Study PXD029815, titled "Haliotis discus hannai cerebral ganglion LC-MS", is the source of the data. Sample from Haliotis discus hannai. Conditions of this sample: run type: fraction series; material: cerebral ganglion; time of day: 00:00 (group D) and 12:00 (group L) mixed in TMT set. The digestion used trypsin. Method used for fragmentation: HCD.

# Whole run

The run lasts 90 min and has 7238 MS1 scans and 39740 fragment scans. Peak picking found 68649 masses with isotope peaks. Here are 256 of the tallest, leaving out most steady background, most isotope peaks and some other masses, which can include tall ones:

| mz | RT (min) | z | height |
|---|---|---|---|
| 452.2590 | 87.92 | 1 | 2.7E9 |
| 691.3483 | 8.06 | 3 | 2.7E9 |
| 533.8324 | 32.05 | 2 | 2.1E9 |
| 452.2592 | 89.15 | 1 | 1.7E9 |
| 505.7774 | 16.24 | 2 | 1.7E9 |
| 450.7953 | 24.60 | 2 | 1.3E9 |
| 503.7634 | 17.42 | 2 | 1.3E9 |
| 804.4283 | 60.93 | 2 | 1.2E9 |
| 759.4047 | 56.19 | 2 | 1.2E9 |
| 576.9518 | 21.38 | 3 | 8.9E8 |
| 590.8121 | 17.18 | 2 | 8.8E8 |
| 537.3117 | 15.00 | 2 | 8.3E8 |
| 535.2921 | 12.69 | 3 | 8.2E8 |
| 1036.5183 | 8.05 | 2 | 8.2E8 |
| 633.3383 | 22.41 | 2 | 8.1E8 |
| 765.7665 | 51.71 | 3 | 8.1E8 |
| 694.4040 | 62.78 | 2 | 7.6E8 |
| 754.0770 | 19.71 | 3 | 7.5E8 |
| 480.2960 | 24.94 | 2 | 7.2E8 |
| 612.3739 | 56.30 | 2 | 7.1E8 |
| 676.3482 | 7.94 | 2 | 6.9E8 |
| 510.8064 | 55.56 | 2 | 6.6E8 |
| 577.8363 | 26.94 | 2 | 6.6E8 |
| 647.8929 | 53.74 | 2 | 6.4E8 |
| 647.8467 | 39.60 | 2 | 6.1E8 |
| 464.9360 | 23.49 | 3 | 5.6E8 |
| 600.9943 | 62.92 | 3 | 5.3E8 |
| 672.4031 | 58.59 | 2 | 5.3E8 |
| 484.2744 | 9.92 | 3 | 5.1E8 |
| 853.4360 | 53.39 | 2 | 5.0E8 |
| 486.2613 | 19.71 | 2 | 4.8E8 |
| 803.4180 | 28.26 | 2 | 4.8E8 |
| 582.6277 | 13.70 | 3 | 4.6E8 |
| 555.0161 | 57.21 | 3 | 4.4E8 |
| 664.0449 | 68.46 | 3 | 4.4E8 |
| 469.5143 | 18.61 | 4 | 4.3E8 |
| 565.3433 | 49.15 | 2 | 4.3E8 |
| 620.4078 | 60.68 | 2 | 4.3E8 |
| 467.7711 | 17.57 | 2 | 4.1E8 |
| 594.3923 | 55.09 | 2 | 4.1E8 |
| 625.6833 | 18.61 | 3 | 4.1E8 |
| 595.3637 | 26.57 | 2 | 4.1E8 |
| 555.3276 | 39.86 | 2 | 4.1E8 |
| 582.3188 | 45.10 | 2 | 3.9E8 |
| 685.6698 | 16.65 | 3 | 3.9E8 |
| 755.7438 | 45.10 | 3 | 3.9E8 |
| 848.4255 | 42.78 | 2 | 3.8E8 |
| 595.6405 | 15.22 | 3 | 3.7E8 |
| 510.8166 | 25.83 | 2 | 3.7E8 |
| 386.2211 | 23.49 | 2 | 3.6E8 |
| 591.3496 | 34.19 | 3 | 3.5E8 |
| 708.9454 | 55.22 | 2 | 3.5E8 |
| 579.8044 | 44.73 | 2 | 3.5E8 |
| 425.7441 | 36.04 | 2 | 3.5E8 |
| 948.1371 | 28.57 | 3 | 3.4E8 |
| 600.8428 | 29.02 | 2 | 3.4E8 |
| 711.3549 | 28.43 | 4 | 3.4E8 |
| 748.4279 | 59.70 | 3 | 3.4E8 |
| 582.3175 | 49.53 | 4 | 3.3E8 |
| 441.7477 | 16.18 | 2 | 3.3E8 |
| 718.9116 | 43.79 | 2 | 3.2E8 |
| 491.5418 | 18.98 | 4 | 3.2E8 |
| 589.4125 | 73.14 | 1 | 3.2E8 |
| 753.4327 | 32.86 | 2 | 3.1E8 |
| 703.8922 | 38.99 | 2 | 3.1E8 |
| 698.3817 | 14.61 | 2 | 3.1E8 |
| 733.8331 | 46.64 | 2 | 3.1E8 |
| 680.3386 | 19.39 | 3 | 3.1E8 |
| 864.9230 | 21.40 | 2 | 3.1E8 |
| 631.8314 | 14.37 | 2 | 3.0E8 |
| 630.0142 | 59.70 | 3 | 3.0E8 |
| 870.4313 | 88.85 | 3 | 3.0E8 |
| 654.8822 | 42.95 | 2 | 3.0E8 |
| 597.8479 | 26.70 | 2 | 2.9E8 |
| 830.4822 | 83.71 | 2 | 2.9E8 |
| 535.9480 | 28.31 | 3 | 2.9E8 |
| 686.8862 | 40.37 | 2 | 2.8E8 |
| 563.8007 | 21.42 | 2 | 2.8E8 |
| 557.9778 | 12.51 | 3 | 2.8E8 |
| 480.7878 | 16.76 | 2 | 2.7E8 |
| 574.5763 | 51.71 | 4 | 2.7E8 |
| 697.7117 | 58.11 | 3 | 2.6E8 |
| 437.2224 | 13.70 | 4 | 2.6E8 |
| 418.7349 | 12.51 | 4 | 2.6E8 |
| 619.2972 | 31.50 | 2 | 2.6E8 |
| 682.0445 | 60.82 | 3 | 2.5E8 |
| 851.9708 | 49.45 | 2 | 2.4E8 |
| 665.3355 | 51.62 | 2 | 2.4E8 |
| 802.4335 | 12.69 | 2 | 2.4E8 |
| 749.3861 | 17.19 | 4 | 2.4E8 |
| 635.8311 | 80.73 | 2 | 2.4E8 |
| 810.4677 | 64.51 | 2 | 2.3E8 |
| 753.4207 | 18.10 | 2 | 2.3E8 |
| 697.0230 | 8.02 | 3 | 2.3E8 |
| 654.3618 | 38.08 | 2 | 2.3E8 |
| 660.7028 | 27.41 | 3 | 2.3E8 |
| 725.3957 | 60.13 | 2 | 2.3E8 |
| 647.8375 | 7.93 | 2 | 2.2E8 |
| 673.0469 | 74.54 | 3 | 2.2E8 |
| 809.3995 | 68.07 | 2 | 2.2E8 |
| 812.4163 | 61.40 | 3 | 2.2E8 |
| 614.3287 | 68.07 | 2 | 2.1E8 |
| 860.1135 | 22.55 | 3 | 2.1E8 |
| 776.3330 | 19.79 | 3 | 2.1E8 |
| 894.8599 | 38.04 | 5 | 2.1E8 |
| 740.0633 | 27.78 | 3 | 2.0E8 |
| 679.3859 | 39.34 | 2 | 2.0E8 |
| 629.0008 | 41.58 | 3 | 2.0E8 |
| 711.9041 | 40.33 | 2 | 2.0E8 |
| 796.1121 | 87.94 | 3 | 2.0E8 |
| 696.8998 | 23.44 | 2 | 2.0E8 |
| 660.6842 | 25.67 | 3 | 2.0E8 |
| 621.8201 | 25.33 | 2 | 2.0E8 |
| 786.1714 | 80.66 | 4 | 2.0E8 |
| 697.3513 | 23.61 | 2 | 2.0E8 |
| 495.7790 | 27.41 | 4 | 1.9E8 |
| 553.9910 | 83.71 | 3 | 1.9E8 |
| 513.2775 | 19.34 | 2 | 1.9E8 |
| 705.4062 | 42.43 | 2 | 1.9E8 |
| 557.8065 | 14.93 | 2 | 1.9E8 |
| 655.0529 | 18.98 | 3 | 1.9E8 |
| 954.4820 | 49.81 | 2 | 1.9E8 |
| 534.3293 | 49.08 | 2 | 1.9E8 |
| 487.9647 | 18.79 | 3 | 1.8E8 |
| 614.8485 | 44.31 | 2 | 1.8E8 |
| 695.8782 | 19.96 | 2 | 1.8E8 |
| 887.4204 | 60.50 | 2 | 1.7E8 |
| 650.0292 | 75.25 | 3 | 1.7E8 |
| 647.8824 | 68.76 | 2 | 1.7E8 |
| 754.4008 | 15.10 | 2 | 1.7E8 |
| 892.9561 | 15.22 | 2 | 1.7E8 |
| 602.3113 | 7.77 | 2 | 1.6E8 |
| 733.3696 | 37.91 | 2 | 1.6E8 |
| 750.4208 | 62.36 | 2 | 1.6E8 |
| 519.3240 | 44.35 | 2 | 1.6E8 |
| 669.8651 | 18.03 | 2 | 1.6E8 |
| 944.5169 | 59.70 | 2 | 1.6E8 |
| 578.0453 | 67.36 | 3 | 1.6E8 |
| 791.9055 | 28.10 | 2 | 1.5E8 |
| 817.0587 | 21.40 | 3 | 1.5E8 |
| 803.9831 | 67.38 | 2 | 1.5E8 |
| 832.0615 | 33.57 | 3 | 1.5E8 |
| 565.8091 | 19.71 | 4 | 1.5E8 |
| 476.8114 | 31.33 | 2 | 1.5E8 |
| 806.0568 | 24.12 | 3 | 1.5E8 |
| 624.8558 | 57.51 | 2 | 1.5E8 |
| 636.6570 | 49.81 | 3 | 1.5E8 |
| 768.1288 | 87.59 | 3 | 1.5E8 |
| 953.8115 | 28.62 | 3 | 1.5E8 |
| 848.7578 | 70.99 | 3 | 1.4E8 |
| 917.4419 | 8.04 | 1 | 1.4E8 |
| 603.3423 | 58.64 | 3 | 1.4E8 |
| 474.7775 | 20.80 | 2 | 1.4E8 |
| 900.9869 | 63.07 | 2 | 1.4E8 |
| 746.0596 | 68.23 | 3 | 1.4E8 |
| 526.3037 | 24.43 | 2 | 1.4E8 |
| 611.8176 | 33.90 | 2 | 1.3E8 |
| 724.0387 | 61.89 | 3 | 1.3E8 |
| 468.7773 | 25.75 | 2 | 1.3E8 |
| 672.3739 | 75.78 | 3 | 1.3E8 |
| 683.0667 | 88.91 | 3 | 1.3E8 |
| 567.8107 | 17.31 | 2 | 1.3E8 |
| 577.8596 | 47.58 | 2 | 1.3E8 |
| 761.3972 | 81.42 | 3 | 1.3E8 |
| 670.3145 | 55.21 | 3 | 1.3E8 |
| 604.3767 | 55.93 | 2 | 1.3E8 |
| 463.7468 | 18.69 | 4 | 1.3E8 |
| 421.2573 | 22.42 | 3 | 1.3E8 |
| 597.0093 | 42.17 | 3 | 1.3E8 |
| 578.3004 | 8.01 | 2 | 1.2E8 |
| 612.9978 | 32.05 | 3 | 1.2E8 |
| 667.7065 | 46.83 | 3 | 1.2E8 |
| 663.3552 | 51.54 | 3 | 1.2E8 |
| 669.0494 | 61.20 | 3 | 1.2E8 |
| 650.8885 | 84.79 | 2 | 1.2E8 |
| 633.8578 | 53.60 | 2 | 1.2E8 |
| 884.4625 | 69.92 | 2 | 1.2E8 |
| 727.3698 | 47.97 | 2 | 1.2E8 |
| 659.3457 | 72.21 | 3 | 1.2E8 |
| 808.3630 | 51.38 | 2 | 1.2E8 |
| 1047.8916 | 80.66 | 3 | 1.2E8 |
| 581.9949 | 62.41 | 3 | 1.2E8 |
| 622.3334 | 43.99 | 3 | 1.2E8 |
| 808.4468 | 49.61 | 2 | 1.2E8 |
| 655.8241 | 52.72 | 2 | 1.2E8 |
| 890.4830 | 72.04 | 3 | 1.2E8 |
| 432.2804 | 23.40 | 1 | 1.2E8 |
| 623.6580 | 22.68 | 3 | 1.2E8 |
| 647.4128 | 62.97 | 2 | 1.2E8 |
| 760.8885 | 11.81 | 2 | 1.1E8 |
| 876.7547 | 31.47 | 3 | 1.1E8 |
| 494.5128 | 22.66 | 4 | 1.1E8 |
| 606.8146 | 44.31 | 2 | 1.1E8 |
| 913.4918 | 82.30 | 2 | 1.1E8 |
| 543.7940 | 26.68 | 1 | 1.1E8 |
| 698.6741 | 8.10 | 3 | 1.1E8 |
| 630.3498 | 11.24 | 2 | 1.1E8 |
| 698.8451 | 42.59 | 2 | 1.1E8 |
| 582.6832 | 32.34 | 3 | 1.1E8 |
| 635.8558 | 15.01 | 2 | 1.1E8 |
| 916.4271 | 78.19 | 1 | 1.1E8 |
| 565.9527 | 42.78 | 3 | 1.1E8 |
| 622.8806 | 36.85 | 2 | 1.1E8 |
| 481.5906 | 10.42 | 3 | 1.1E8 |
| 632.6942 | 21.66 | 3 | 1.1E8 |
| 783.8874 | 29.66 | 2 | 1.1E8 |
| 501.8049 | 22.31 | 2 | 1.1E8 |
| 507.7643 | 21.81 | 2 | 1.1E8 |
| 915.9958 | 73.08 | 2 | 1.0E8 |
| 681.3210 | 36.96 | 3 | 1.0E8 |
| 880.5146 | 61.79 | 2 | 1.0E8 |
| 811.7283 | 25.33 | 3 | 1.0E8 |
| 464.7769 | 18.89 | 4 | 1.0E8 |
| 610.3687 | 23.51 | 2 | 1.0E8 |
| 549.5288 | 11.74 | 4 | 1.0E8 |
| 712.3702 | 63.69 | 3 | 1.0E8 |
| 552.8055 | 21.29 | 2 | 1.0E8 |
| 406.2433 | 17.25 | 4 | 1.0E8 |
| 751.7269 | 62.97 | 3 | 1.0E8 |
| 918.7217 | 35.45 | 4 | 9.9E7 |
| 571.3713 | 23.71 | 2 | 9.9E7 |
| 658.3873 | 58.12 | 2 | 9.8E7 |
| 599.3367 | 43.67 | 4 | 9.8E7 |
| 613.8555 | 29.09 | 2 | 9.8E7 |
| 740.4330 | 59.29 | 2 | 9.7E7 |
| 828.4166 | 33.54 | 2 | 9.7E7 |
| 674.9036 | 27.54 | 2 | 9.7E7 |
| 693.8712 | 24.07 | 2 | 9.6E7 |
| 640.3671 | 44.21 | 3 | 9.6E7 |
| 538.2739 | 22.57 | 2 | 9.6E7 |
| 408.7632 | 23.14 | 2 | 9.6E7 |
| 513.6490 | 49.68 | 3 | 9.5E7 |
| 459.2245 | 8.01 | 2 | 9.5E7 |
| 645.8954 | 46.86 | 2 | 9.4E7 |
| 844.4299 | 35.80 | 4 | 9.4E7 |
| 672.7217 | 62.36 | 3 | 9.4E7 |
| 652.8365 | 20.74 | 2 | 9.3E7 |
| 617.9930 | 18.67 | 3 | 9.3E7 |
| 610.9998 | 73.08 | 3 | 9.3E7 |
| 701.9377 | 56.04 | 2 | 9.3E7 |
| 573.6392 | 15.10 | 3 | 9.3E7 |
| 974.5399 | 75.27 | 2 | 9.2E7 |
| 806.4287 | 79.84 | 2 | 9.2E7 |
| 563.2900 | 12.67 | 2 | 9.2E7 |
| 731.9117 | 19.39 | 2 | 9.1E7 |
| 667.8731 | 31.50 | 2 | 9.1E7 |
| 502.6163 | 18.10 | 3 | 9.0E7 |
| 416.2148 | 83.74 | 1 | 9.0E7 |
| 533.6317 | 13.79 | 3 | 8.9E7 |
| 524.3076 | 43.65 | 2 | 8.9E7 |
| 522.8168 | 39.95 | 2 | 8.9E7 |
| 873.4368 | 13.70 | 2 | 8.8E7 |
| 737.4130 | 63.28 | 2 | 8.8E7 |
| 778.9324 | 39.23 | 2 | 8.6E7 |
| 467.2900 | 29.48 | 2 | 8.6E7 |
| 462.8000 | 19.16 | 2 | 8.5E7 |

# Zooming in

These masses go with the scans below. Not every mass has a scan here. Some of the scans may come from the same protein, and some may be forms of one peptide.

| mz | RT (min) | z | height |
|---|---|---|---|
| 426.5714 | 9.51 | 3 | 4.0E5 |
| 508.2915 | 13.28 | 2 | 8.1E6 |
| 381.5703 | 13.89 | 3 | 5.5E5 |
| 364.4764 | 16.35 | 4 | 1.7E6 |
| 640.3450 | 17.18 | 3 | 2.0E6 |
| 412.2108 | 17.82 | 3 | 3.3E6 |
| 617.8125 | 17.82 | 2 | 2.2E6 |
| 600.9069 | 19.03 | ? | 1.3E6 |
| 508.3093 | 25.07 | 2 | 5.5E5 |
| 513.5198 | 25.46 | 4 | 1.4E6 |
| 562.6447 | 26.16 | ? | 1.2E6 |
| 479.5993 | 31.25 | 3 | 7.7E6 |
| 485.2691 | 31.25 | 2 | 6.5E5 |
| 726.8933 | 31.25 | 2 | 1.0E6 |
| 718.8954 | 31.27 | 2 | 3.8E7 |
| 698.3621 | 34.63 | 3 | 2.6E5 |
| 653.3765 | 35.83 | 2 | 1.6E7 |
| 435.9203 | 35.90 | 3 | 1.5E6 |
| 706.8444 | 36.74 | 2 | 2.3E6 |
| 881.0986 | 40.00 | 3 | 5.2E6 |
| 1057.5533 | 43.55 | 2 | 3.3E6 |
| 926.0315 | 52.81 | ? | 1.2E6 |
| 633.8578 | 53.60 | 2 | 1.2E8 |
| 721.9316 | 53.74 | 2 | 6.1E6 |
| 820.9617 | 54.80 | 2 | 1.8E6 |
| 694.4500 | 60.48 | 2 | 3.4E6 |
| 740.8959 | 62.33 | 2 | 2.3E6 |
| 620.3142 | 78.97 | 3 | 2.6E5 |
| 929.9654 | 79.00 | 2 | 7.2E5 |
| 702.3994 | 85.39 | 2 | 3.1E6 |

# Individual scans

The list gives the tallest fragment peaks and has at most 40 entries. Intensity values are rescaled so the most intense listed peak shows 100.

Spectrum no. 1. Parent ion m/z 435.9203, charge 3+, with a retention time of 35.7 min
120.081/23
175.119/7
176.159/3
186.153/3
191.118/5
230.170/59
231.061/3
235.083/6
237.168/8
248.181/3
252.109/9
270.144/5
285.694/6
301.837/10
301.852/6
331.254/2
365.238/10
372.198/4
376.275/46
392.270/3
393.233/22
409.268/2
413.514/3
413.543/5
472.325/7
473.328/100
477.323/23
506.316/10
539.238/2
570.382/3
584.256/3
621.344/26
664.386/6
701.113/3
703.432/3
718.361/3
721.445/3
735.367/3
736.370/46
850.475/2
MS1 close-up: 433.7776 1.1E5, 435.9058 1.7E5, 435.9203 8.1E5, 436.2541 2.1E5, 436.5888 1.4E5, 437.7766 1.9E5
Interpretation: [+229.1629]-YLDDPPK[+229.1629] (confident)
Peaks accounted for: 230.170 tag ion; 231.061 int(DD); 237.168 y2^2; 285.694 y3^2; 365.238 a1; 376.275 y1; 393.233 b1; 473.328 y2; 506.316 b2; 570.382 y3; 621.344 b3; 718.361 b4-H2O; 736.370 b4

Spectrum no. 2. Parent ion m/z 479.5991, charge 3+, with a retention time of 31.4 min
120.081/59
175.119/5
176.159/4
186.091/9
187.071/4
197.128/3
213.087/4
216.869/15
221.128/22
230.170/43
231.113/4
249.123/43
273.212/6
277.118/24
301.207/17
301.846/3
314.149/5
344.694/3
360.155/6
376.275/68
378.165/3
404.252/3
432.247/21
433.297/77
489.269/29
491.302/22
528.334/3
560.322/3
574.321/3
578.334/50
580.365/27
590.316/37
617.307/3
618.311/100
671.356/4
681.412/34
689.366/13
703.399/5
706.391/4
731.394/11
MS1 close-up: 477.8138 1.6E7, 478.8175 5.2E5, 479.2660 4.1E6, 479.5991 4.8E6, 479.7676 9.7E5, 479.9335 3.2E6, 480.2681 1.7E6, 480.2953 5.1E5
Interpretation: [+229.1629]-AMGELQSDK[+229.1629] (confident)
Peaks accounted for: 187.071 int(GE); 230.170 tag ion; 273.212 a1; 301.207 b1; 344.694 y4-H2O^2; 376.275 y1; 404.252 a2; 432.247 b2; 489.269 b3; 491.302 y2; 560.322 y3-H2O; 578.334 y3; 590.316 a4; 618.311 b4; 689.366 y4-NH3; 703.399 a5; 706.391 y4; 731.394 b5

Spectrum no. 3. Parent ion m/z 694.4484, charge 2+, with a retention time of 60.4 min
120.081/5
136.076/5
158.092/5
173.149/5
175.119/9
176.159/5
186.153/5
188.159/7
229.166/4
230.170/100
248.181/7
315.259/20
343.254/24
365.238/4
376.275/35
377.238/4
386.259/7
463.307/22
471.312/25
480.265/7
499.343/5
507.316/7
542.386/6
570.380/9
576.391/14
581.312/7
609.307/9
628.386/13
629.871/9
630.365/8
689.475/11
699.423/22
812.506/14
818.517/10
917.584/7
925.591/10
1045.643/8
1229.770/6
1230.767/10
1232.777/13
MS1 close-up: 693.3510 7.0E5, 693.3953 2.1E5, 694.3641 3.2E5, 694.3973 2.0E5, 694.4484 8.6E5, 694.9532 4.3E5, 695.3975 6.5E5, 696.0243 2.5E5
Interpretation: [+229.1629]-AAVVTLLDK[+229.1629] (unlikely)
Peaks accounted for: 230.170 tag ion; 376.275 y1; 471.312 b3; 542.386 a4; 570.380 b4; 818.517 y5; 917.584 y6

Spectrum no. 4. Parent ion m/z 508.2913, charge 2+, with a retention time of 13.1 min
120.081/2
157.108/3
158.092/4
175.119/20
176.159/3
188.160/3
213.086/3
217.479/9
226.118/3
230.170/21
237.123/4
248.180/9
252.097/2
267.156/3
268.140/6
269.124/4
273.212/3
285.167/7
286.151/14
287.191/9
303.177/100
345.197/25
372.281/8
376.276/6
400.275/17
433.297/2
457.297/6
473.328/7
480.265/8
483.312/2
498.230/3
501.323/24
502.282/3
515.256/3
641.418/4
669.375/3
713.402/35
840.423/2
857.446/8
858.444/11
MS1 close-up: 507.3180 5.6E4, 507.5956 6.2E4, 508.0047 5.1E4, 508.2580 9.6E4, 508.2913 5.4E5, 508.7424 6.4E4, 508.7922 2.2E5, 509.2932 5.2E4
Interpretation: [+229.1629]-GLTPDQR (probable)
Peaks accounted for: 157.108 y1-H2O; 158.092 y1-NH3; 175.119 y1; 213.086 int(PD); 230.170 tag ion; 285.167 y2-H2O; 286.151 y2-NH3; 287.191 b1; 303.177 y2; 372.281 a2; 400.275 b2; 473.328 a3; 483.312 b3-H2O; 498.230 y4-NH3; 501.323 b3; 515.256 y4; 713.402 b5

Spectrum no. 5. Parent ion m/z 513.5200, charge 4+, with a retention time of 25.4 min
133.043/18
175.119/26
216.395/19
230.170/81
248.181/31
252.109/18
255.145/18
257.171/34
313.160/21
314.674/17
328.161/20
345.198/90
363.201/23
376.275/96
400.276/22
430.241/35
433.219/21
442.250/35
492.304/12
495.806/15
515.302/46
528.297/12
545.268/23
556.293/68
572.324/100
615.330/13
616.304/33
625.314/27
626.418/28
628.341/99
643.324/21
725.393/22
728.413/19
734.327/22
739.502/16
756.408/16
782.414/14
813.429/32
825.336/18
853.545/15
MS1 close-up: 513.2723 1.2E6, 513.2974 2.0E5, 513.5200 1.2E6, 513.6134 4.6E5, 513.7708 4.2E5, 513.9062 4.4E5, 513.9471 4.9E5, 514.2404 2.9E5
Interpretation: [+229.1629]-DPNSADC[+57.0215]AHNLIHK[+229.1629] via the M+1 peak (confident)
Peaks accounted for: 133.043 immonium C(cam); 230.170 tag ion; 257.171 y2^2; 345.198 b1; 376.275 y1; 442.250 b2; 495.806 y6^2; 528.297 a3; 556.293 b3; 615.330 a4; 625.314 b4-H2O; 626.418 y3; 643.324 b4; 739.502 y4; 853.545 y5

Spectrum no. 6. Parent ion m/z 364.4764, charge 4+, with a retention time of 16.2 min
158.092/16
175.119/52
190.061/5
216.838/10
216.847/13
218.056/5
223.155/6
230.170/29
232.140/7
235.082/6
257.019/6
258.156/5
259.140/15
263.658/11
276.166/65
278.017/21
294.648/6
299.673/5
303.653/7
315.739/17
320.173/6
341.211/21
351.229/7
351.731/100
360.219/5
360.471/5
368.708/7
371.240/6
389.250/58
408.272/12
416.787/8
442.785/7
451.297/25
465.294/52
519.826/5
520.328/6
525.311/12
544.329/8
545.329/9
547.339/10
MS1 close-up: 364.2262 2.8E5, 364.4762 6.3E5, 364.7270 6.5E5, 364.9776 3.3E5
Interpretation: [+229.1629]-K[+229.1629]DINHLTR (confident)
Peaks accounted for: 158.092 y1-NH3; 175.119 y1; 230.170 tag ion; 258.156 y2-H2O; 259.140 y2-NH3; 263.658 y4^2; 276.166 y2; 351.731 b2^2; 360.219 precursor-NH3^4; 360.471 precursor-NH3^4 13C; 368.708 y6-NH3^2; 371.240 y3-H2O; 389.250 y3; 408.272 b3^2; 465.294 b4^2; 525.311 b5-NH3^2

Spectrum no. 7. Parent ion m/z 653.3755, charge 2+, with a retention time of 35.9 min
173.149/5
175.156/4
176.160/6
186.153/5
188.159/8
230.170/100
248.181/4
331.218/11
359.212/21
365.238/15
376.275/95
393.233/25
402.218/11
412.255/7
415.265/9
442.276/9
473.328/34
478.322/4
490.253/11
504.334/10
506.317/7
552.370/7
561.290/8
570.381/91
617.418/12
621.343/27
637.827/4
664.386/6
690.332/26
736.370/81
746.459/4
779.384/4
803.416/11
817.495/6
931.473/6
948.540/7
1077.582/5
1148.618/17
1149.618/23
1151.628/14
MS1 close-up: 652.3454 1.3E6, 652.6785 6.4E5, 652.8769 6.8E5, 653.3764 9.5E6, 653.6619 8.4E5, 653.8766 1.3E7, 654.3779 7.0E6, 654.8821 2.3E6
The same neutral mass as scan 1, in a different charge state and at about the same time. The peaks in common include scan 1's b1, b2, b3, b4, y1, y2 and y3.
Interpretation: [+229.1629]-YLDDPPK[+229.1629] (confident)
Peaks accounted for: 230.170 tag ion; 365.238 a1; 376.275 y1; 393.233 b1; 473.328 y2; 478.322 a2; 506.317 b2; 552.370 y3-H2O; 570.381 y3; 621.343 b3; 736.370 b4

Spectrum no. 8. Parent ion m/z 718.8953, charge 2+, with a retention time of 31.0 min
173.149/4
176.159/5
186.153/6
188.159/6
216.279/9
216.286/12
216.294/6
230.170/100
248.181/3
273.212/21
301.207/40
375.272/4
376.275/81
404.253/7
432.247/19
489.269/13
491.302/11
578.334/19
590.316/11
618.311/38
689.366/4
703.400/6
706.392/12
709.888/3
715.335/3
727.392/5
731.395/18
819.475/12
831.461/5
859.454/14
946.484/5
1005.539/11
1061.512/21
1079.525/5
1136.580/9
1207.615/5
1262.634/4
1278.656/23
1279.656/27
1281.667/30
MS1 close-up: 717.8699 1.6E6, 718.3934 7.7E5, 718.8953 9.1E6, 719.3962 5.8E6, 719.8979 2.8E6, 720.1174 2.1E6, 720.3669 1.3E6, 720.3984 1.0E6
Same neutral mass as scan 2, in a different charge state and at about the same time. The peaks in common include scan 2's b2, b3, b4, b5, y1, y2, y3 and y4.
Interpretation: [+229.1629]-AMGELQSDK[+229.1629] (confident)
Peaks accounted for: 230.170 tag ion; 273.212 a1; 301.207 b1; 376.275 y1; 404.253 a2; 432.247 b2; 489.269 b3; 491.302 y2; 578.334 y3; 590.316 a4; 618.311 b4; 689.366 y4-NH3; 703.400 a5; 706.392 y4; 709.888 precursor-H2O^2; 731.395 b5; 819.475 y5; 831.461 a6; 859.454 b6; 946.484 b7; 1005.539 y7; 1061.512 b8; 1136.580 y8

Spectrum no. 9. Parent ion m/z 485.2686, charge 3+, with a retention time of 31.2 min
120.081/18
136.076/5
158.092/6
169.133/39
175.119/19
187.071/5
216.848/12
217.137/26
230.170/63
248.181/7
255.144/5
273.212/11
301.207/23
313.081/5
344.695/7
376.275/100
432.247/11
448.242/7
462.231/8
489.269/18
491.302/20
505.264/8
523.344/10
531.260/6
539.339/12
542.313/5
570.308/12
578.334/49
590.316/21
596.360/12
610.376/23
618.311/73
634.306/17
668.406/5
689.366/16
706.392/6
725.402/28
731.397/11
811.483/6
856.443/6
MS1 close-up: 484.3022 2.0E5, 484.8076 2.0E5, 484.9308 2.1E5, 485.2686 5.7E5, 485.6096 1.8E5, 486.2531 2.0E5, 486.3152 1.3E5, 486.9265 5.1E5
Interpretation: [+229.1629]-AM[+15.9949]GELQSDK[+229.1629] via the M+1 peak (probable)
Peaks accounted for: 230.170 tag ion; 273.212 a1; 301.207 b1; 344.695 y4-H2O^2; 376.275 y1; 448.242 b2; 491.302 y2; 505.264 b3; 570.308 b4-CH4SO; 578.334 y3; 634.306 b4; 689.366 y4-NH3; 706.392 y4

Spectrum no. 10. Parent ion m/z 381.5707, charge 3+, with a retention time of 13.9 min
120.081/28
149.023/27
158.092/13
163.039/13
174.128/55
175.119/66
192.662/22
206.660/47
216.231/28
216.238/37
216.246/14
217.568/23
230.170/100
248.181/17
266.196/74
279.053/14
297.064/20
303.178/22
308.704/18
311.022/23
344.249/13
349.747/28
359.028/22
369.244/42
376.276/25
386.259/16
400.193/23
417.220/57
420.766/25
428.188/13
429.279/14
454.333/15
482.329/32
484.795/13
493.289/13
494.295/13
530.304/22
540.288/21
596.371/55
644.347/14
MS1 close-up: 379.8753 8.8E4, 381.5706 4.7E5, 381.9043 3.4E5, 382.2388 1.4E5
Interpretation: [+229.1629]-RININQR (confident)
Peaks accounted for: 158.092 y1-NH3; 175.119 y1; 230.170 tag ion; 303.178 y2; 400.193 y3-NH3; 417.220 y3; 420.766 b5^2; 482.329 b2-NH3; 484.795 b6^2; 530.304 y4; 596.371 b3-NH3; 644.347 y5

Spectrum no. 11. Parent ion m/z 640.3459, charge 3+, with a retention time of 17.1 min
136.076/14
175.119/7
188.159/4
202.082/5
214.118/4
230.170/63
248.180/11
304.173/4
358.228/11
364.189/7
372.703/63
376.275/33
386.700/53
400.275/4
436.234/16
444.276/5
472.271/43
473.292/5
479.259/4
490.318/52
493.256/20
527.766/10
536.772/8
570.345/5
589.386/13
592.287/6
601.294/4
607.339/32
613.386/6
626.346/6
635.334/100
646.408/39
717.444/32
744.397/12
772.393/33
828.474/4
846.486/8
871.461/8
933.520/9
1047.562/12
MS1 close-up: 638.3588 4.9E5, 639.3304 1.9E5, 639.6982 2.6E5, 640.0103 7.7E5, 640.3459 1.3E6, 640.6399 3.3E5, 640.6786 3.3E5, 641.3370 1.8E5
Interpretation: [+229.1629]-QNYHVNSEAGVNK[+229.1629] via the M+1 peak (confident)
Peaks accounted for: 136.076 immonium Y; 202.082 int(NS); 214.118 int(VN); 230.170 tag ion; 358.228 b1; 376.275 y1; 386.700 b4^2; 436.234 b5^2; 444.276 a2; 472.271 b2; 473.292 y2-NH3; 490.318 y2; 493.256 b6^2; 527.766 b7-H2O^2; 536.772 b7^2; 589.386 y3; 592.287 b8-H2O^2; 601.294 b8^2; 607.339 a3; 635.334 b3; 646.408 y4; 717.444 y5; 744.397 a4; 772.393 b4; 828.474 y6-H2O; 846.486 y6; 871.461 b5; 933.520 y7; 1047.562 y8

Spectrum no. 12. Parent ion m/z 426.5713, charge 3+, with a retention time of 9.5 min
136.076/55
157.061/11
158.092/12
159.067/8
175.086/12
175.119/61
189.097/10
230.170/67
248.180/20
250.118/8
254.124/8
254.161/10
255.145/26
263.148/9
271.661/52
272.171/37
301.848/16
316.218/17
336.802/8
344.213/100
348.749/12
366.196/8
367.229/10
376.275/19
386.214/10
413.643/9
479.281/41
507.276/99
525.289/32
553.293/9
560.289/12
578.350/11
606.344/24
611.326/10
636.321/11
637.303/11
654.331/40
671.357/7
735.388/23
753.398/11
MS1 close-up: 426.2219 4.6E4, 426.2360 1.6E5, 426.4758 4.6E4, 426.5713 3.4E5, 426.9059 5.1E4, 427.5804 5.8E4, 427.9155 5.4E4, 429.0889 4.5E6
Interpretation: [+229.1629]-NYVENRPR via the M+1 peak (confident)
Peaks accounted for: 136.076 immonium Y; 158.092 y1-NH3; 175.119 y1; 230.170 tag ion; 254.161 y2-H2O; 255.145 y2-NH3; 263.148 y4-NH3^2; 271.661 y4^2; 272.171 y2; 316.218 a1; 344.213 b1; 479.281 a2; 507.276 b2; 525.289 y4-NH3; 578.350 a3; 606.344 b3; 654.331 y5-NH3; 671.357 y5; 735.388 b4; 753.398 y6-NH3

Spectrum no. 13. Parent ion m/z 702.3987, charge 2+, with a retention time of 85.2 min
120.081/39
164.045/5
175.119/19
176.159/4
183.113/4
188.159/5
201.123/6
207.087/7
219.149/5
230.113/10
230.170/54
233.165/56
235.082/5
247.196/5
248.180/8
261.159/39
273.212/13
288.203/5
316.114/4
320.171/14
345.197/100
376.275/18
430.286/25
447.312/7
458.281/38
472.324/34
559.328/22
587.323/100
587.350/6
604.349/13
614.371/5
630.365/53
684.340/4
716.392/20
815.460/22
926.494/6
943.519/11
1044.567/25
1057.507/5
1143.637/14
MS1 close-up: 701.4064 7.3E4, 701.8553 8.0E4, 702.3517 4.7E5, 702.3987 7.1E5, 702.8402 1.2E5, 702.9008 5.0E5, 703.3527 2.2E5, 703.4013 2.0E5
Interpretation: LFVTQVEDALIR (confident)
Peaks accounted for: 120.081 immonium F; 175.119 y1; 233.165 a2; 261.159 b2; 288.203 y2; 316.114 int(EDA); 472.324 y4; 587.350 y5; 716.392 y6; 815.460 y7; 926.494 y8-NH3; 943.519 y8; 1044.567 y9; 1143.637 y10

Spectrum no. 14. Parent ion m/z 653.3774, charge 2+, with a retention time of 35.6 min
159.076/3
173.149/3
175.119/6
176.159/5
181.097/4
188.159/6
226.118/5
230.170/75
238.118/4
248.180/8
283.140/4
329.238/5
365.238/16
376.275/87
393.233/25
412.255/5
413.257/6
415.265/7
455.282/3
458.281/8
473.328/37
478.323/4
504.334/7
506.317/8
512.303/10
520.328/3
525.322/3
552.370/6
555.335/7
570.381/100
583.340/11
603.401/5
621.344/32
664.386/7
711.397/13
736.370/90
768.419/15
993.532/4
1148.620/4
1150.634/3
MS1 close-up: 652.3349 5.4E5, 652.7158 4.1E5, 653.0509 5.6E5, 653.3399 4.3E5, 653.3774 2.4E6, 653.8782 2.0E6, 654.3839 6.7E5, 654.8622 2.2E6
Same neutral mass as scan 1, in a different charge state and at about the same time. Recurring here: scan 1's b1, b2, b3, b4, y1, y2 and y3.
Interpretation: [+229.1629]-YLDDPPK[+229.1629] (confident)
Peaks accounted for: 230.170 tag ion; 365.238 a1; 376.275 y1; 393.233 b1; 473.328 y2; 478.323 a2; 506.317 b2; 552.370 y3-H2O; 570.381 y3; 621.344 b3; 736.370 b4

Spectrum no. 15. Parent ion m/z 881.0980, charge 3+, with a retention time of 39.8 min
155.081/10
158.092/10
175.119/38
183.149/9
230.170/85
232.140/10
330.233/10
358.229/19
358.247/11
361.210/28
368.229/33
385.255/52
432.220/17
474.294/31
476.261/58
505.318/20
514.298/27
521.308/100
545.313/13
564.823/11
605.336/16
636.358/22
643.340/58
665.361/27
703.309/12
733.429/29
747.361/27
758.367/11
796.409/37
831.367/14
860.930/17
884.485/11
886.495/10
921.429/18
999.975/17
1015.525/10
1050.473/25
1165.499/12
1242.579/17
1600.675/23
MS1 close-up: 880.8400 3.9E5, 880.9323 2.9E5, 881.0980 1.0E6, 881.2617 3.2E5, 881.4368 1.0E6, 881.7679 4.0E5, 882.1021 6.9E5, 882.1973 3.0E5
Interpretation: unknown

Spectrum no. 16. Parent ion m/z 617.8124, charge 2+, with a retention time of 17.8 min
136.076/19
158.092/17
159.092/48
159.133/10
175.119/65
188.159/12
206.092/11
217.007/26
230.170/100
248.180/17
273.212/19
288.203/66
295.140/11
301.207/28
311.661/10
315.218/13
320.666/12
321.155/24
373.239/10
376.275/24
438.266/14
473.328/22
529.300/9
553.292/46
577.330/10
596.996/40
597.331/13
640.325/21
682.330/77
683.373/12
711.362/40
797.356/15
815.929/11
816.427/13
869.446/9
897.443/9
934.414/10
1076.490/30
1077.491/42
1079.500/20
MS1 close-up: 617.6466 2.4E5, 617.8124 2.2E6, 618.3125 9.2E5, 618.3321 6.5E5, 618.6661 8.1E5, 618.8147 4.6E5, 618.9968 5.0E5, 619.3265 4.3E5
Interpretation: [+229.1629]-AHDSAWYR (confident)
Peaks accounted for: 136.076 immonium Y; 158.092 y1-NH3; 159.092 immonium W; 175.119 y1; 230.170 tag ion; 273.212 a1; 301.207 b1; 311.661 b4-H2O^2; 320.666 b4^2; 321.155 y2-NH3; 438.266 b2; 553.292 b3; 640.325 b4; 682.330 y5; 711.362 b5; 797.356 y6; 869.446 a6; 897.443 b6; 934.414 y7

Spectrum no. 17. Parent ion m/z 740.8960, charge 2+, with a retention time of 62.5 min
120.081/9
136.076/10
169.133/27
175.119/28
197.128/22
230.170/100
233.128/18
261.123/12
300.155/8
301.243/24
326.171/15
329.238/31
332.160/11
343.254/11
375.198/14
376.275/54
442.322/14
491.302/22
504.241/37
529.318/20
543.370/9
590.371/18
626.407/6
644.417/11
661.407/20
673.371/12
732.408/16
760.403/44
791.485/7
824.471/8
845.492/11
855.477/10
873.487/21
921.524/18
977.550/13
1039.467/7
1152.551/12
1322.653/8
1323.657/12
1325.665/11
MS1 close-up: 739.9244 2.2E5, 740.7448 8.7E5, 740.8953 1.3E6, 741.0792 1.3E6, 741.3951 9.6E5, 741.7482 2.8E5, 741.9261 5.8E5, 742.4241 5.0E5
Interpretation: [+229.1629]-VLTTFADEAER (confident)
Peaks accounted for: 120.081 immonium F; 175.119 y1; 230.170 tag ion; 301.243 a1; 329.238 b1; 375.198 y3; 442.322 b2; 504.241 y4; 543.370 b3; 626.407 b4-H2O; 644.417 b4; 791.485 b5; 977.550 b7; 1039.467 y9; 1152.551 y10

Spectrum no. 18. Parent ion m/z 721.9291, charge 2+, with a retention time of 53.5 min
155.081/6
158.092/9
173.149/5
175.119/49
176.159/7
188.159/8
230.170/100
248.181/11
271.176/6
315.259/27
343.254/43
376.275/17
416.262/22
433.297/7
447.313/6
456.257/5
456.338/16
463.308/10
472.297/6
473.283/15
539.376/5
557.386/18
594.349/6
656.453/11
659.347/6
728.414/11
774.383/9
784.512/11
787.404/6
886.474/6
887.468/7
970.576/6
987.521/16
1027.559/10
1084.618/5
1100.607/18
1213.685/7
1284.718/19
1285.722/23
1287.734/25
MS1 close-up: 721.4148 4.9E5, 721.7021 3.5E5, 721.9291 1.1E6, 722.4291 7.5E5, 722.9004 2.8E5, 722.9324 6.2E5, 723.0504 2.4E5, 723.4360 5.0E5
Interpretation: [+229.1629]-LLTVQGENALR (confident)
Peaks accounted for: 158.092 y1-NH3; 175.119 y1; 230.170 tag ion; 271.176 y2-NH3; 315.259 a1; 343.254 b1; 456.257 y4-NH3; 456.338 b2; 473.283 y4; 539.376 b3-H2O; 557.386 b3; 656.453 b4; 659.347 y6; 784.512 b5; 787.404 y7; 886.474 y8; 970.576 b7; 987.521 y9; 1084.618 b8; 1100.607 y10

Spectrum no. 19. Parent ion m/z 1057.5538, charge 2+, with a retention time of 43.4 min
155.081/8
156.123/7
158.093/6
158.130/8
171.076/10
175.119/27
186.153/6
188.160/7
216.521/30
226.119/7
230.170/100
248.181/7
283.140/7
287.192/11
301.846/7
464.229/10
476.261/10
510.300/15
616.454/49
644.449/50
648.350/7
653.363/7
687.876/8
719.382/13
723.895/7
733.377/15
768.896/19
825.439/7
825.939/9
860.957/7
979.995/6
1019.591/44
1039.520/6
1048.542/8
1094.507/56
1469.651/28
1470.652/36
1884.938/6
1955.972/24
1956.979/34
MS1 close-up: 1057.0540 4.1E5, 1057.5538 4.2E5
Interpretation: [+229.1629]-GK[+229.1629]P[+15.9949]YNSANC[+57.0215]AIASMR (unlikely)
Peaks accounted for: 158.093 y1-NH3; 175.119 y1; 230.170 tag ion; 287.192 b1; 464.229 y4; 616.454 a2; 644.449 b2; 648.350 y6; 825.939 b11^2; 1048.542 precursor-H2O^2; 1470.652 y13

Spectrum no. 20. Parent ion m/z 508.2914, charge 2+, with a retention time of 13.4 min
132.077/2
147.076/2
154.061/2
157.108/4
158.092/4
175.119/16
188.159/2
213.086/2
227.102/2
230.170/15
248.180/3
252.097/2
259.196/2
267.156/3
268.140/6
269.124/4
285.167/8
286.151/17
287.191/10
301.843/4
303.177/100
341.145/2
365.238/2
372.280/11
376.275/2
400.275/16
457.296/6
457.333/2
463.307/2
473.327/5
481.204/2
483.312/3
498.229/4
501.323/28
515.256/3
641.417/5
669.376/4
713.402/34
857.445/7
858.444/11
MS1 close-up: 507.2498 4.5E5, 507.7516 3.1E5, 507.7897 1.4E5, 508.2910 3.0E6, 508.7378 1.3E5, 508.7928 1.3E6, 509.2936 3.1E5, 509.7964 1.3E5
Same precursor as scan 4 and at about the same time. Recurring here: that scan's b1, b2, b3, b5, y1, y2 and y4.
Interpretation: [+229.1629]-GLTPDQR (confident)
Peaks accounted for: 157.108 y1-H2O; 158.092 y1-NH3; 175.119 y1; 213.086 int(PD); 230.170 tag ion; 259.196 a1; 285.167 y2-H2O; 286.151 y2-NH3; 287.191 b1; 303.177 y2; 341.145 int(PDQ); 372.280 a2; 400.275 b2; 473.327 a3; 483.312 b3-H2O; 498.229 y4-NH3; 501.323 b3; 515.256 y4; 713.402 b5

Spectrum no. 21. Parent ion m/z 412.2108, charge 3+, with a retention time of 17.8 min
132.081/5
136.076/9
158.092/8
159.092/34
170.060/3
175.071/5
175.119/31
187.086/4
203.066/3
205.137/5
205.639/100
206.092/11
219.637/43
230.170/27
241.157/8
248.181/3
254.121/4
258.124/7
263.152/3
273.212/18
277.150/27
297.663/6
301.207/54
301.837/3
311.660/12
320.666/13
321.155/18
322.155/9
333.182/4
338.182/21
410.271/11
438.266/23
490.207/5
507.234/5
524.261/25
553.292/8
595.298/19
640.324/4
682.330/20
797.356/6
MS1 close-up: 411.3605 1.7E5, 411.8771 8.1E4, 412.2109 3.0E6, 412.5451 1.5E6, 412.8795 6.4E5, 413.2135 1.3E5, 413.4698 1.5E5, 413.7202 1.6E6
Same neutral mass as scan 16, at another charge and at about the same time. Shared peaks include that scan's b1, b2, b3, b4, b4^2, y1, y5 and y6.
Interpretation: [+229.1629]-AHDSAWYR (confident)
Peaks accounted for: 136.076 immonium Y; 158.092 y1-NH3; 159.092 immonium W; 175.071 int(DS-CO); 175.119 y1; 203.066 int(DS); 219.637 b2^2; 230.170 tag ion; 254.121 y3-NH3^2; 258.124 int(AW); 273.212 a1; 277.150 b3^2; 301.207 b1; 311.660 b4-H2O^2; 320.666 b4^2; 321.155 y2-NH3; 338.182 y2; 410.271 a2; 438.266 b2; 507.234 y3-NH3; 524.261 y3; 553.292 b3; 595.298 y4; 640.324 b4; 682.330 y5; 797.356 y6

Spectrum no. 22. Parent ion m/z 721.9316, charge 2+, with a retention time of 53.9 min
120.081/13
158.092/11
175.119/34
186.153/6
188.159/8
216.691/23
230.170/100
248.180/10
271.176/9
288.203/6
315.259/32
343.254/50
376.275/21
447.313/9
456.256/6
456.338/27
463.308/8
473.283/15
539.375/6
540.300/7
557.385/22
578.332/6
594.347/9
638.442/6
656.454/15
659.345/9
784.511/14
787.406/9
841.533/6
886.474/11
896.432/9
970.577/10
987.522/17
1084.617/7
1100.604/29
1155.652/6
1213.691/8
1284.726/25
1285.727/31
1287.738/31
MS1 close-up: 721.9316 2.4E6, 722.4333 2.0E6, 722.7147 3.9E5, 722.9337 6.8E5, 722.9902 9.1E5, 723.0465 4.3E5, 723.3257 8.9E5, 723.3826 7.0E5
Same precursor as scan 18 and at about the same time. The peaks in common include scan 18's b8, y1, y4, y6, y7, y8, y9 and y10.
Interpretation: [+229.1629]-LLTVQGENALR (confident)
Peaks accounted for: 158.092 y1-NH3; 175.119 y1; 230.170 tag ion; 271.176 y2-NH3; 288.203 y2; 315.259 a1; 343.254 b1; 456.256 y4-NH3; 456.338 b2; 473.283 y4; 539.375 b3-H2O; 557.385 b3; 638.442 b4-H2O; 656.454 b4; 659.345 y6; 784.511 b5; 787.406 y7; 841.533 b6; 886.474 y8; 970.577 b7; 987.522 y9; 1084.617 b8; 1100.604 y10; 1155.652 b9

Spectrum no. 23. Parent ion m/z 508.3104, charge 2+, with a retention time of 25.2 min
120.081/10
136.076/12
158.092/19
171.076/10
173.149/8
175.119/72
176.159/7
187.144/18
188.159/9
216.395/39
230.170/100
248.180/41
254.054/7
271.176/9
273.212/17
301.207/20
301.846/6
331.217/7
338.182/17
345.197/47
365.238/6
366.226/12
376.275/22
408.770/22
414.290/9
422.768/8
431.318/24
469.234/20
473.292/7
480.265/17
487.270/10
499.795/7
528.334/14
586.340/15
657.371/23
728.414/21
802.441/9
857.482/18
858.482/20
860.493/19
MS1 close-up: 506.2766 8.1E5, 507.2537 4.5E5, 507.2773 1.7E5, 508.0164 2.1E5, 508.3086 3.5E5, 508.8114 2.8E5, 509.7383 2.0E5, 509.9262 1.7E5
Interpretation: [+229.1629]-EGAVAALR (confident)
Peaks accounted for: 158.092 y1-NH3; 175.119 y1; 230.170 tag ion; 271.176 y2-NH3; 331.217 a1; 487.270 b3; 499.795 precursor-NH3^2; 586.340 b4; 657.371 b5; 728.414 b6

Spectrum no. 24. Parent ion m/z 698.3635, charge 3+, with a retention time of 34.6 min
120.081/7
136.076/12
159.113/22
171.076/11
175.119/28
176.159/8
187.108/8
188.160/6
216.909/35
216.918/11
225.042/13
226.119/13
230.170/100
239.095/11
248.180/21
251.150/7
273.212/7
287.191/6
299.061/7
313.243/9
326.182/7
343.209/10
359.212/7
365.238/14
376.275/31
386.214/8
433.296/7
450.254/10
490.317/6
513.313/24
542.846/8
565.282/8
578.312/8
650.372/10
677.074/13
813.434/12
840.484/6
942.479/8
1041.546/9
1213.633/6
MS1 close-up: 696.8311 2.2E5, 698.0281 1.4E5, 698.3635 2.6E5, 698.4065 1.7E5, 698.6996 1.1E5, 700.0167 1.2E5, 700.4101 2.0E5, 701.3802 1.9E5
Interpretation: [+229.1629]-SVDGYQATVEYHGLPAR via the M+1 peak (confident)
Peaks accounted for: 136.076 immonium Y; 175.119 y1; 230.170 tag ion; 326.182 y3-NH3; 343.209 y3; 513.313 y5; 650.372 y6; 813.434 y7; 942.479 y8; 1041.546 y9; 1213.633 y11

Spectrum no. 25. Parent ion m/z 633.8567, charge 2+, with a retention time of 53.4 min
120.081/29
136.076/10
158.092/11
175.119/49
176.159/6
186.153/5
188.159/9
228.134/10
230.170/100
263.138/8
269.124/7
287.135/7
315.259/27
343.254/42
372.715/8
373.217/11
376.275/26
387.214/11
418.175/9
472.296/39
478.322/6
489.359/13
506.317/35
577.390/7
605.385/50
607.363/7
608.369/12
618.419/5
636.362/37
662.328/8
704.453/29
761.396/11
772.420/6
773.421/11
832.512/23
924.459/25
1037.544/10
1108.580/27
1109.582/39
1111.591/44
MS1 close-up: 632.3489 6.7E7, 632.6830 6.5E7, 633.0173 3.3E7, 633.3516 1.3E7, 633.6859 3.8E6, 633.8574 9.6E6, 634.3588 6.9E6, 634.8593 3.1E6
Interpretation: [+229.1629]-LYVVQMER (confident)
Peaks accounted for: 136.076 immonium Y; 158.092 y1-NH3; 175.119 y1; 228.134 int(VQ); 230.170 tag ion; 263.138 int(YV); 287.135 y2-NH3; 315.259 a1; 343.254 b1; 418.175 y3-NH3; 478.322 a2; 506.317 b2; 577.390 a3; 605.385 b3; 662.328 y5; 704.453 b4; 761.396 y6; 832.512 b5; 924.459 y7

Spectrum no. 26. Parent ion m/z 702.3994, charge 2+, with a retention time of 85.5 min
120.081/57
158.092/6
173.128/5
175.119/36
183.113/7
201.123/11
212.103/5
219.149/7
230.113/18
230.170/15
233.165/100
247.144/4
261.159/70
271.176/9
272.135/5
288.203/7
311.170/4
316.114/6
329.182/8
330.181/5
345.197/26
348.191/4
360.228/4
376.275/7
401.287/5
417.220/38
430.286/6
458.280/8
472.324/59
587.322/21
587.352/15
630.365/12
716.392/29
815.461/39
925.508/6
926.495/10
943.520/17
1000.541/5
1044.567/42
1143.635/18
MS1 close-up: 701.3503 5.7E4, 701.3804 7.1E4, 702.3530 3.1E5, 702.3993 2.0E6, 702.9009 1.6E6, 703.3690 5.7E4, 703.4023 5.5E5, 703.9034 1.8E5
The same precursor as scan 13 and at about the same time. The peaks in common include scan 13's y2, y4, y5, y6, y7, y8, y9 and y10.
Interpretation: LFVTQVEDALIR (confident)
Peaks accounted for: 120.081 immonium F; 158.092 y1-NH3; 173.128 int(VT-CO); 175.119 y1; 183.113 int(VT-H2O); 201.123 int(VT); 212.103 int(TQ-H2O); 219.149 int(FV-CO); 230.113 int(TQ); 233.165 a2; 247.144 int(FV); 261.159 b2; 271.176 y2-NH3; 288.203 y2; 311.170 int(VTQ-H2O); 316.114 int(EDA); 329.182 int(VTQ); 330.181 int(FVT-H2O); 348.191 int(FVT); 360.228 b3; 401.287 y3; 472.324 y4; 587.352 y5; 716.392 y6; 815.461 y7; 925.508 y8-H2O; 926.495 y8-NH3; 943.520 y8; 1044.567 y9; 1143.635 y10

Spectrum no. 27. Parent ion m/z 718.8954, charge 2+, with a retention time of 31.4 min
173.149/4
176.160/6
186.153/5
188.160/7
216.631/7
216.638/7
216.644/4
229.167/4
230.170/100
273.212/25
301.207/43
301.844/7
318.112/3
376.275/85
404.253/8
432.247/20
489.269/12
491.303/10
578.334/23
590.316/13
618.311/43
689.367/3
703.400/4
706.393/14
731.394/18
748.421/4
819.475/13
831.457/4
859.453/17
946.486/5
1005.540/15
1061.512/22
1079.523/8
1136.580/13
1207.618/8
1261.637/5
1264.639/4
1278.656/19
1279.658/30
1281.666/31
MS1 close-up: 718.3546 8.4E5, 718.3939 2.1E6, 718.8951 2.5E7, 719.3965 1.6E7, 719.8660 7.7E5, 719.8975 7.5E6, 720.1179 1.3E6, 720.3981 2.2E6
Same precursor as scan 8 and at about the same time. The peaks in common include scan 8's b8, y1, y2, y3, y4, y5, y7 and y8.
Interpretation: [+229.1629]-AMGELQSDK[+229.1629] (confident)
Peaks accounted for: 230.170 tag ion; 273.212 a1; 301.207 b1; 318.112 int(MGE); 376.275 y1; 404.253 a2; 432.247 b2; 489.269 b3; 491.303 y2; 578.334 y3; 590.316 a4; 618.311 b4; 689.367 y4-NH3; 703.400 a5; 706.393 y4; 731.394 b5; 819.475 y5; 831.457 a6; 859.453 b6; 946.486 b7; 1005.540 y7; 1061.512 b8; 1136.580 y8

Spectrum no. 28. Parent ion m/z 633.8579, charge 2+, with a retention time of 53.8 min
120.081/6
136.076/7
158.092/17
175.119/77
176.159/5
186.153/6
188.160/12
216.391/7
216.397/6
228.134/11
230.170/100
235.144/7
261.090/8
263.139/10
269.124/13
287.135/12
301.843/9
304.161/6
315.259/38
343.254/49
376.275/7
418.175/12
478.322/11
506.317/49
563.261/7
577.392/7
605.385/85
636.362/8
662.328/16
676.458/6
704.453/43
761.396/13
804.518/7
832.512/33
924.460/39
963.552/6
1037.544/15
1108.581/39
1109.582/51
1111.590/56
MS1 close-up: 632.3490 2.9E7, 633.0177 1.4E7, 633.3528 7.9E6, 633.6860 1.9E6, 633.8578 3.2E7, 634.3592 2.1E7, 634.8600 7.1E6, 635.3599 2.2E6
Same precursor as scan 25 and at about the same time. Recurring here: that scan's b2, b3, b4, b5, y1, y5, y6 and y7.
Interpretation: [+229.1629]-LYVVQMER (confident)
Peaks accounted for: 136.076 immonium Y; 158.092 y1-NH3; 175.119 y1; 228.134 int(VQ); 230.170 tag ion; 235.144 int(YV-CO); 261.090 int(ME); 263.139 int(YV); 287.135 y2-NH3; 304.161 y2; 315.259 a1; 343.254 b1; 418.175 y3-NH3; 478.322 a2; 506.317 b2; 563.261 y4; 577.392 a3; 605.385 b3; 662.328 y5; 676.458 a4; 704.453 b4; 761.396 y6; 804.518 a5; 832.512 b5; 924.460 y7; 963.552 b6

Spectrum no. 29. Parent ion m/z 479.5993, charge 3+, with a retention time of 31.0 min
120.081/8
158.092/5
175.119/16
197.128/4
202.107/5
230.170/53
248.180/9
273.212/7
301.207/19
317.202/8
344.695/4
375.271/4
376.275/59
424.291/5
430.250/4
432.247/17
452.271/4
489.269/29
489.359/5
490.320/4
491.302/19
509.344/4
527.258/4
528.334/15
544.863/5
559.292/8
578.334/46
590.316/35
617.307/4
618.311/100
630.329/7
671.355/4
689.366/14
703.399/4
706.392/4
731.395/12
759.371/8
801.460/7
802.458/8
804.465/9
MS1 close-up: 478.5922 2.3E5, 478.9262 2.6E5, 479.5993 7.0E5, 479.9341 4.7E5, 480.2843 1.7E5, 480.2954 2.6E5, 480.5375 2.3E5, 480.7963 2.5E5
The same neutral mass as scan 8, in a different charge state and at about the same time. Shared peaks include scan 8's b2, b3, b4, b5, y1, y2, y3 and y4.
Interpretation: [+229.1629]-AMGELQSDK[+229.1629] (confident)
Peaks accounted for: 230.170 tag ion; 273.212 a1; 301.207 b1; 344.695 y4-H2O^2; 376.275 y1; 432.247 b2; 489.269 b3; 491.302 y2; 578.334 y3; 590.316 a4; 618.311 b4; 689.366 y4-NH3; 703.399 a5; 706.392 y4; 731.395 b5; 801.460 y5-H2O

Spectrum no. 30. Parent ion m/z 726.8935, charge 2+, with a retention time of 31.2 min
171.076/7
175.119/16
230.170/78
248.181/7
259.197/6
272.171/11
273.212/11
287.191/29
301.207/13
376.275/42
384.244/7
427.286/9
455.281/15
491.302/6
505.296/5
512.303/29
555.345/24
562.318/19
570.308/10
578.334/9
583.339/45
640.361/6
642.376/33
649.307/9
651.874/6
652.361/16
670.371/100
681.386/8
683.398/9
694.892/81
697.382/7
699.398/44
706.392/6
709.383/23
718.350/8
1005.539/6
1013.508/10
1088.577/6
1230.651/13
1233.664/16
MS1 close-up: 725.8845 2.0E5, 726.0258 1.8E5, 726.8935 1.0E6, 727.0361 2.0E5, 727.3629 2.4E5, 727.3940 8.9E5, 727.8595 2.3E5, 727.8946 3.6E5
Compared with scan 27, this peptide measures about 16.00 Da heavier. The peaks in common include scan 27's b1, y1, y2, y3, y4 and y7.
Interpretation: [+229.1629]-AM[+15.9949]GELQSDK[+229.1629] (probable)
Peaks accounted for: 230.170 tag ion; 273.212 a1; 301.207 b1; 376.275 y1; 384.244 b2-CH4SO; 491.302 y2; 570.308 b4-CH4SO; 578.334 y3; 694.892 precursor-CH4SO^2; 706.392 y4; 1005.539 y7; 1013.508 b8-CH4SO; 1088.577 y8-CH4SO

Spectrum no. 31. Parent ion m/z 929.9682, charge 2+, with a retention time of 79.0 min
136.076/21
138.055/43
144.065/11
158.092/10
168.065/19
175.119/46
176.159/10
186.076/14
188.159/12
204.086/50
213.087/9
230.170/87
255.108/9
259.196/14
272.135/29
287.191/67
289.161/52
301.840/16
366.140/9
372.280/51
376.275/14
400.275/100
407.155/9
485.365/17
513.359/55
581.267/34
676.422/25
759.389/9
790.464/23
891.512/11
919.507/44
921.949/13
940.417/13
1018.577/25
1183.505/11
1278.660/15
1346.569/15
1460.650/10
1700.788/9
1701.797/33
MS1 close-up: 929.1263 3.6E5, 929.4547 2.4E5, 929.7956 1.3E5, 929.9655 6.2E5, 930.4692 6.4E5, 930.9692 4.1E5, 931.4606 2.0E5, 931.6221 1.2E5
Interpretation: [+229.1629]-GLIYNEVMEYENR (confident)
Peaks accounted for: 136.076 immonium Y; 158.092 y1-NH3; 175.119 y1; 230.170 tag ion; 259.196 a1; 272.135 y2-NH3; 287.191 b1; 289.161 y2; 372.280 a2; 400.275 b2; 407.155 int(YNE); 485.365 a3; 513.359 b3; 581.267 y4; 676.422 b4; 790.464 b5; 891.512 a6; 919.507 b6; 940.417 y7; 1018.577 b7; 1183.505 y9; 1278.660 b9; 1346.569 y10

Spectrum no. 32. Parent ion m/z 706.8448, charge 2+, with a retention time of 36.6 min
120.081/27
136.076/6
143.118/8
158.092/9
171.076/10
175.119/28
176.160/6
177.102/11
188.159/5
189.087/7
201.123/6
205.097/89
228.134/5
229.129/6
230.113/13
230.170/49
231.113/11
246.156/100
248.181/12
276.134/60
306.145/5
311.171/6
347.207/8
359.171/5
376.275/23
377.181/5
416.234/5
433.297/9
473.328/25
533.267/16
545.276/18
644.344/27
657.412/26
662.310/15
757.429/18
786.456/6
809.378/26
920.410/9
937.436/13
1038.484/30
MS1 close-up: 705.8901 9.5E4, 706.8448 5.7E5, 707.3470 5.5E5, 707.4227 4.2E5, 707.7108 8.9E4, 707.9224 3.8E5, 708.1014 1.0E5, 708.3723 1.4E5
Interpretation: FGAVTQFEATDAR (confident)
Peaks accounted for: 120.081 immonium F; 158.092 y1-NH3; 175.119 y1; 177.102 a2; 201.123 int(VT); 205.097 b2; 228.134 int(GAV); 229.129 y2-NH3; 230.113 int(TQ); 246.156 y2; 276.134 b3; 359.171 int(TQF-H2O); 377.181 int(TQF); 533.267 y5; 662.310 y6; 809.378 y7; 920.410 y8-NH3; 937.436 y8; 1038.484 y9

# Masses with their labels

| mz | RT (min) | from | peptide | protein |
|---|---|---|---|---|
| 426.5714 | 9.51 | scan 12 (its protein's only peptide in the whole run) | [+229.1629]-NYVENRPR via the M+1 peak | Stress-activated protein kinase JNK (A0A7T1X4L1) (rests on one peptide) |
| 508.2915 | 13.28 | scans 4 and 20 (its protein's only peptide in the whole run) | [+229.1629]-GLTPDQR | Egg-lysin (B6DEM7) (rests on one peptide) |
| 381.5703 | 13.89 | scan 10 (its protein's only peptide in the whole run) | [+229.1629]-RININQR | RPL4 (rests on one peptide) |
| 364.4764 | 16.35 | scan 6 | [+229.1629]-K[+229.1629]DINHLTR | Hemocyanin type 2 (A0A7R6MNQ8) |
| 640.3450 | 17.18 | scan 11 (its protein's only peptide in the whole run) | [+229.1629]-QNYHVNSEAGVNK[+229.1629] via the M+1 peak | Ferritin (E2E9D9) (rests on one peptide) |
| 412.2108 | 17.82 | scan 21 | [+229.1629]-AHDSAWYR | Hemocyanin type 2 (A0A7R6MNQ8) |
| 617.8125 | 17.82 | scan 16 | [+229.1629]-AHDSAWYR | Hemocyanin type 2 (A0A7R6MNQ8) |
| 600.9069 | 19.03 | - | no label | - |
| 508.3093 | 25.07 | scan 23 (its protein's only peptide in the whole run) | [+229.1629]-EGAVAALR | Mammalian target of rapamycin (A0A7T1X212) (rests on one peptide) |
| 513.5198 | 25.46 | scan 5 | [+229.1629]-DPNSADC[+57.0215]AHNLIHK[+229.1629] via the M+1 peak | Hemocyanin type 2 (A0A7R6MNQ8) |
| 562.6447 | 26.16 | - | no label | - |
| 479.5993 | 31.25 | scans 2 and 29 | [+229.1629]-AMGELQSDK[+229.1629] | Hemocyanin type 2 (A0A7R6MNQ8) |
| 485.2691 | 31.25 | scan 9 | [+229.1629]-AM[+15.9949]GELQSDK[+229.1629] via the M+1 peak | Hemocyanin type 2 (A0A7R6MNQ8) |
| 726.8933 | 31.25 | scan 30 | [+229.1629]-AM[+15.9949]GELQSDK[+229.1629] | Hemocyanin type 2 (A0A7R6MNQ8) |
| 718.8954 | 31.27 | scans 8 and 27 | [+229.1629]-AMGELQSDK[+229.1629] | Hemocyanin type 2 (A0A7R6MNQ8) |
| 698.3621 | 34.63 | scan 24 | [+229.1629]-SVDGYQATVEYHGLPAR via the M+1 peak | Hemocyanin type 2 (A0A7R6MNQ8) |
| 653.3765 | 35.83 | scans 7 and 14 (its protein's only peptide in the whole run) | [+229.1629]-YLDDPPK[+229.1629] | Metalloprotease (A0A0E3IRT4) (rests on one peptide) |
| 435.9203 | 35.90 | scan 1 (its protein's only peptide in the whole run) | [+229.1629]-YLDDPPK[+229.1629] | Metalloprotease (A0A0E3IRT4) (rests on one peptide) |
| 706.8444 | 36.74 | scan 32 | FGAVTQFEATDAR | Aminopeptidase (A0A1I9W307) |
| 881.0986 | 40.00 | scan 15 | no label | - |
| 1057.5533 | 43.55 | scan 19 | [+229.1629]-GK[+229.1629]P[+15.9949]YNSANC[+57.0215]AIASMR (only a guess) | Hemocyanin type 2 (A0A7R6MNQ8), if the peptide is right |
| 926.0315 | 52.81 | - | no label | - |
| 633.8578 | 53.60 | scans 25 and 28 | [+229.1629]-LYVVQMER | Hemocyanin type 2 (A0A7R6MNQ8) |
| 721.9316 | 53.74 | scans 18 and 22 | [+229.1629]-LLTVQGENALR | Hemocyanin type 2 (A0A7R6MNQ8) |
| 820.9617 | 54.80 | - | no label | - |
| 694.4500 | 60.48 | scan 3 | [+229.1629]-AAVVTLLDK[+229.1629] (only a guess) | Aminopeptidase (A0A1I9W307), if the peptide is right |
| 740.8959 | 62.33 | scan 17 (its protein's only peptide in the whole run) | [+229.1629]-VLTTFADEAER | tadh (rests on one peptide) |
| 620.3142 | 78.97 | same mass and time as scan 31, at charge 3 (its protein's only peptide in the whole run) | [+229.1629]-GLIYNEVMEYENR | Stress-activated protein kinase JNK (A0A7T1X4L1) (rests on one peptide) |
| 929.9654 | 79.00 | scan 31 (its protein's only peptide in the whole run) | [+229.1629]-GLIYNEVMEYENR | Stress-activated protein kinase JNK (A0A7T1X4L1) (rests on one peptide) |
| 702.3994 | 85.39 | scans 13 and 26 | LFVTQVEDALIR | Hemocyanin type 2 (A0A7R6MNQ8) |

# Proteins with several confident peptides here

- Scans 2, 5, 6, 8, 9, 13, 16, 18, 21, 22, 24, 25, 26, 27, 28, 29 and 30: 8 peptides of Hemocyanin type 2 (A0A7R6MNQ8, Haliotis discus). These scans cover residues 50-57, 97-104, 209-222, 405-412, 430-446, 472-483, 833-841 and 884-894 of its 3426 residues. Scan 19 may belong here too.
- Scans 12 and 31: 2 peptides of Stress-activated protein kinase JNK (A0A7T1X4L1, Haliotis discus). These scans cover residues 256-263 and 353-365 of its 367 residues.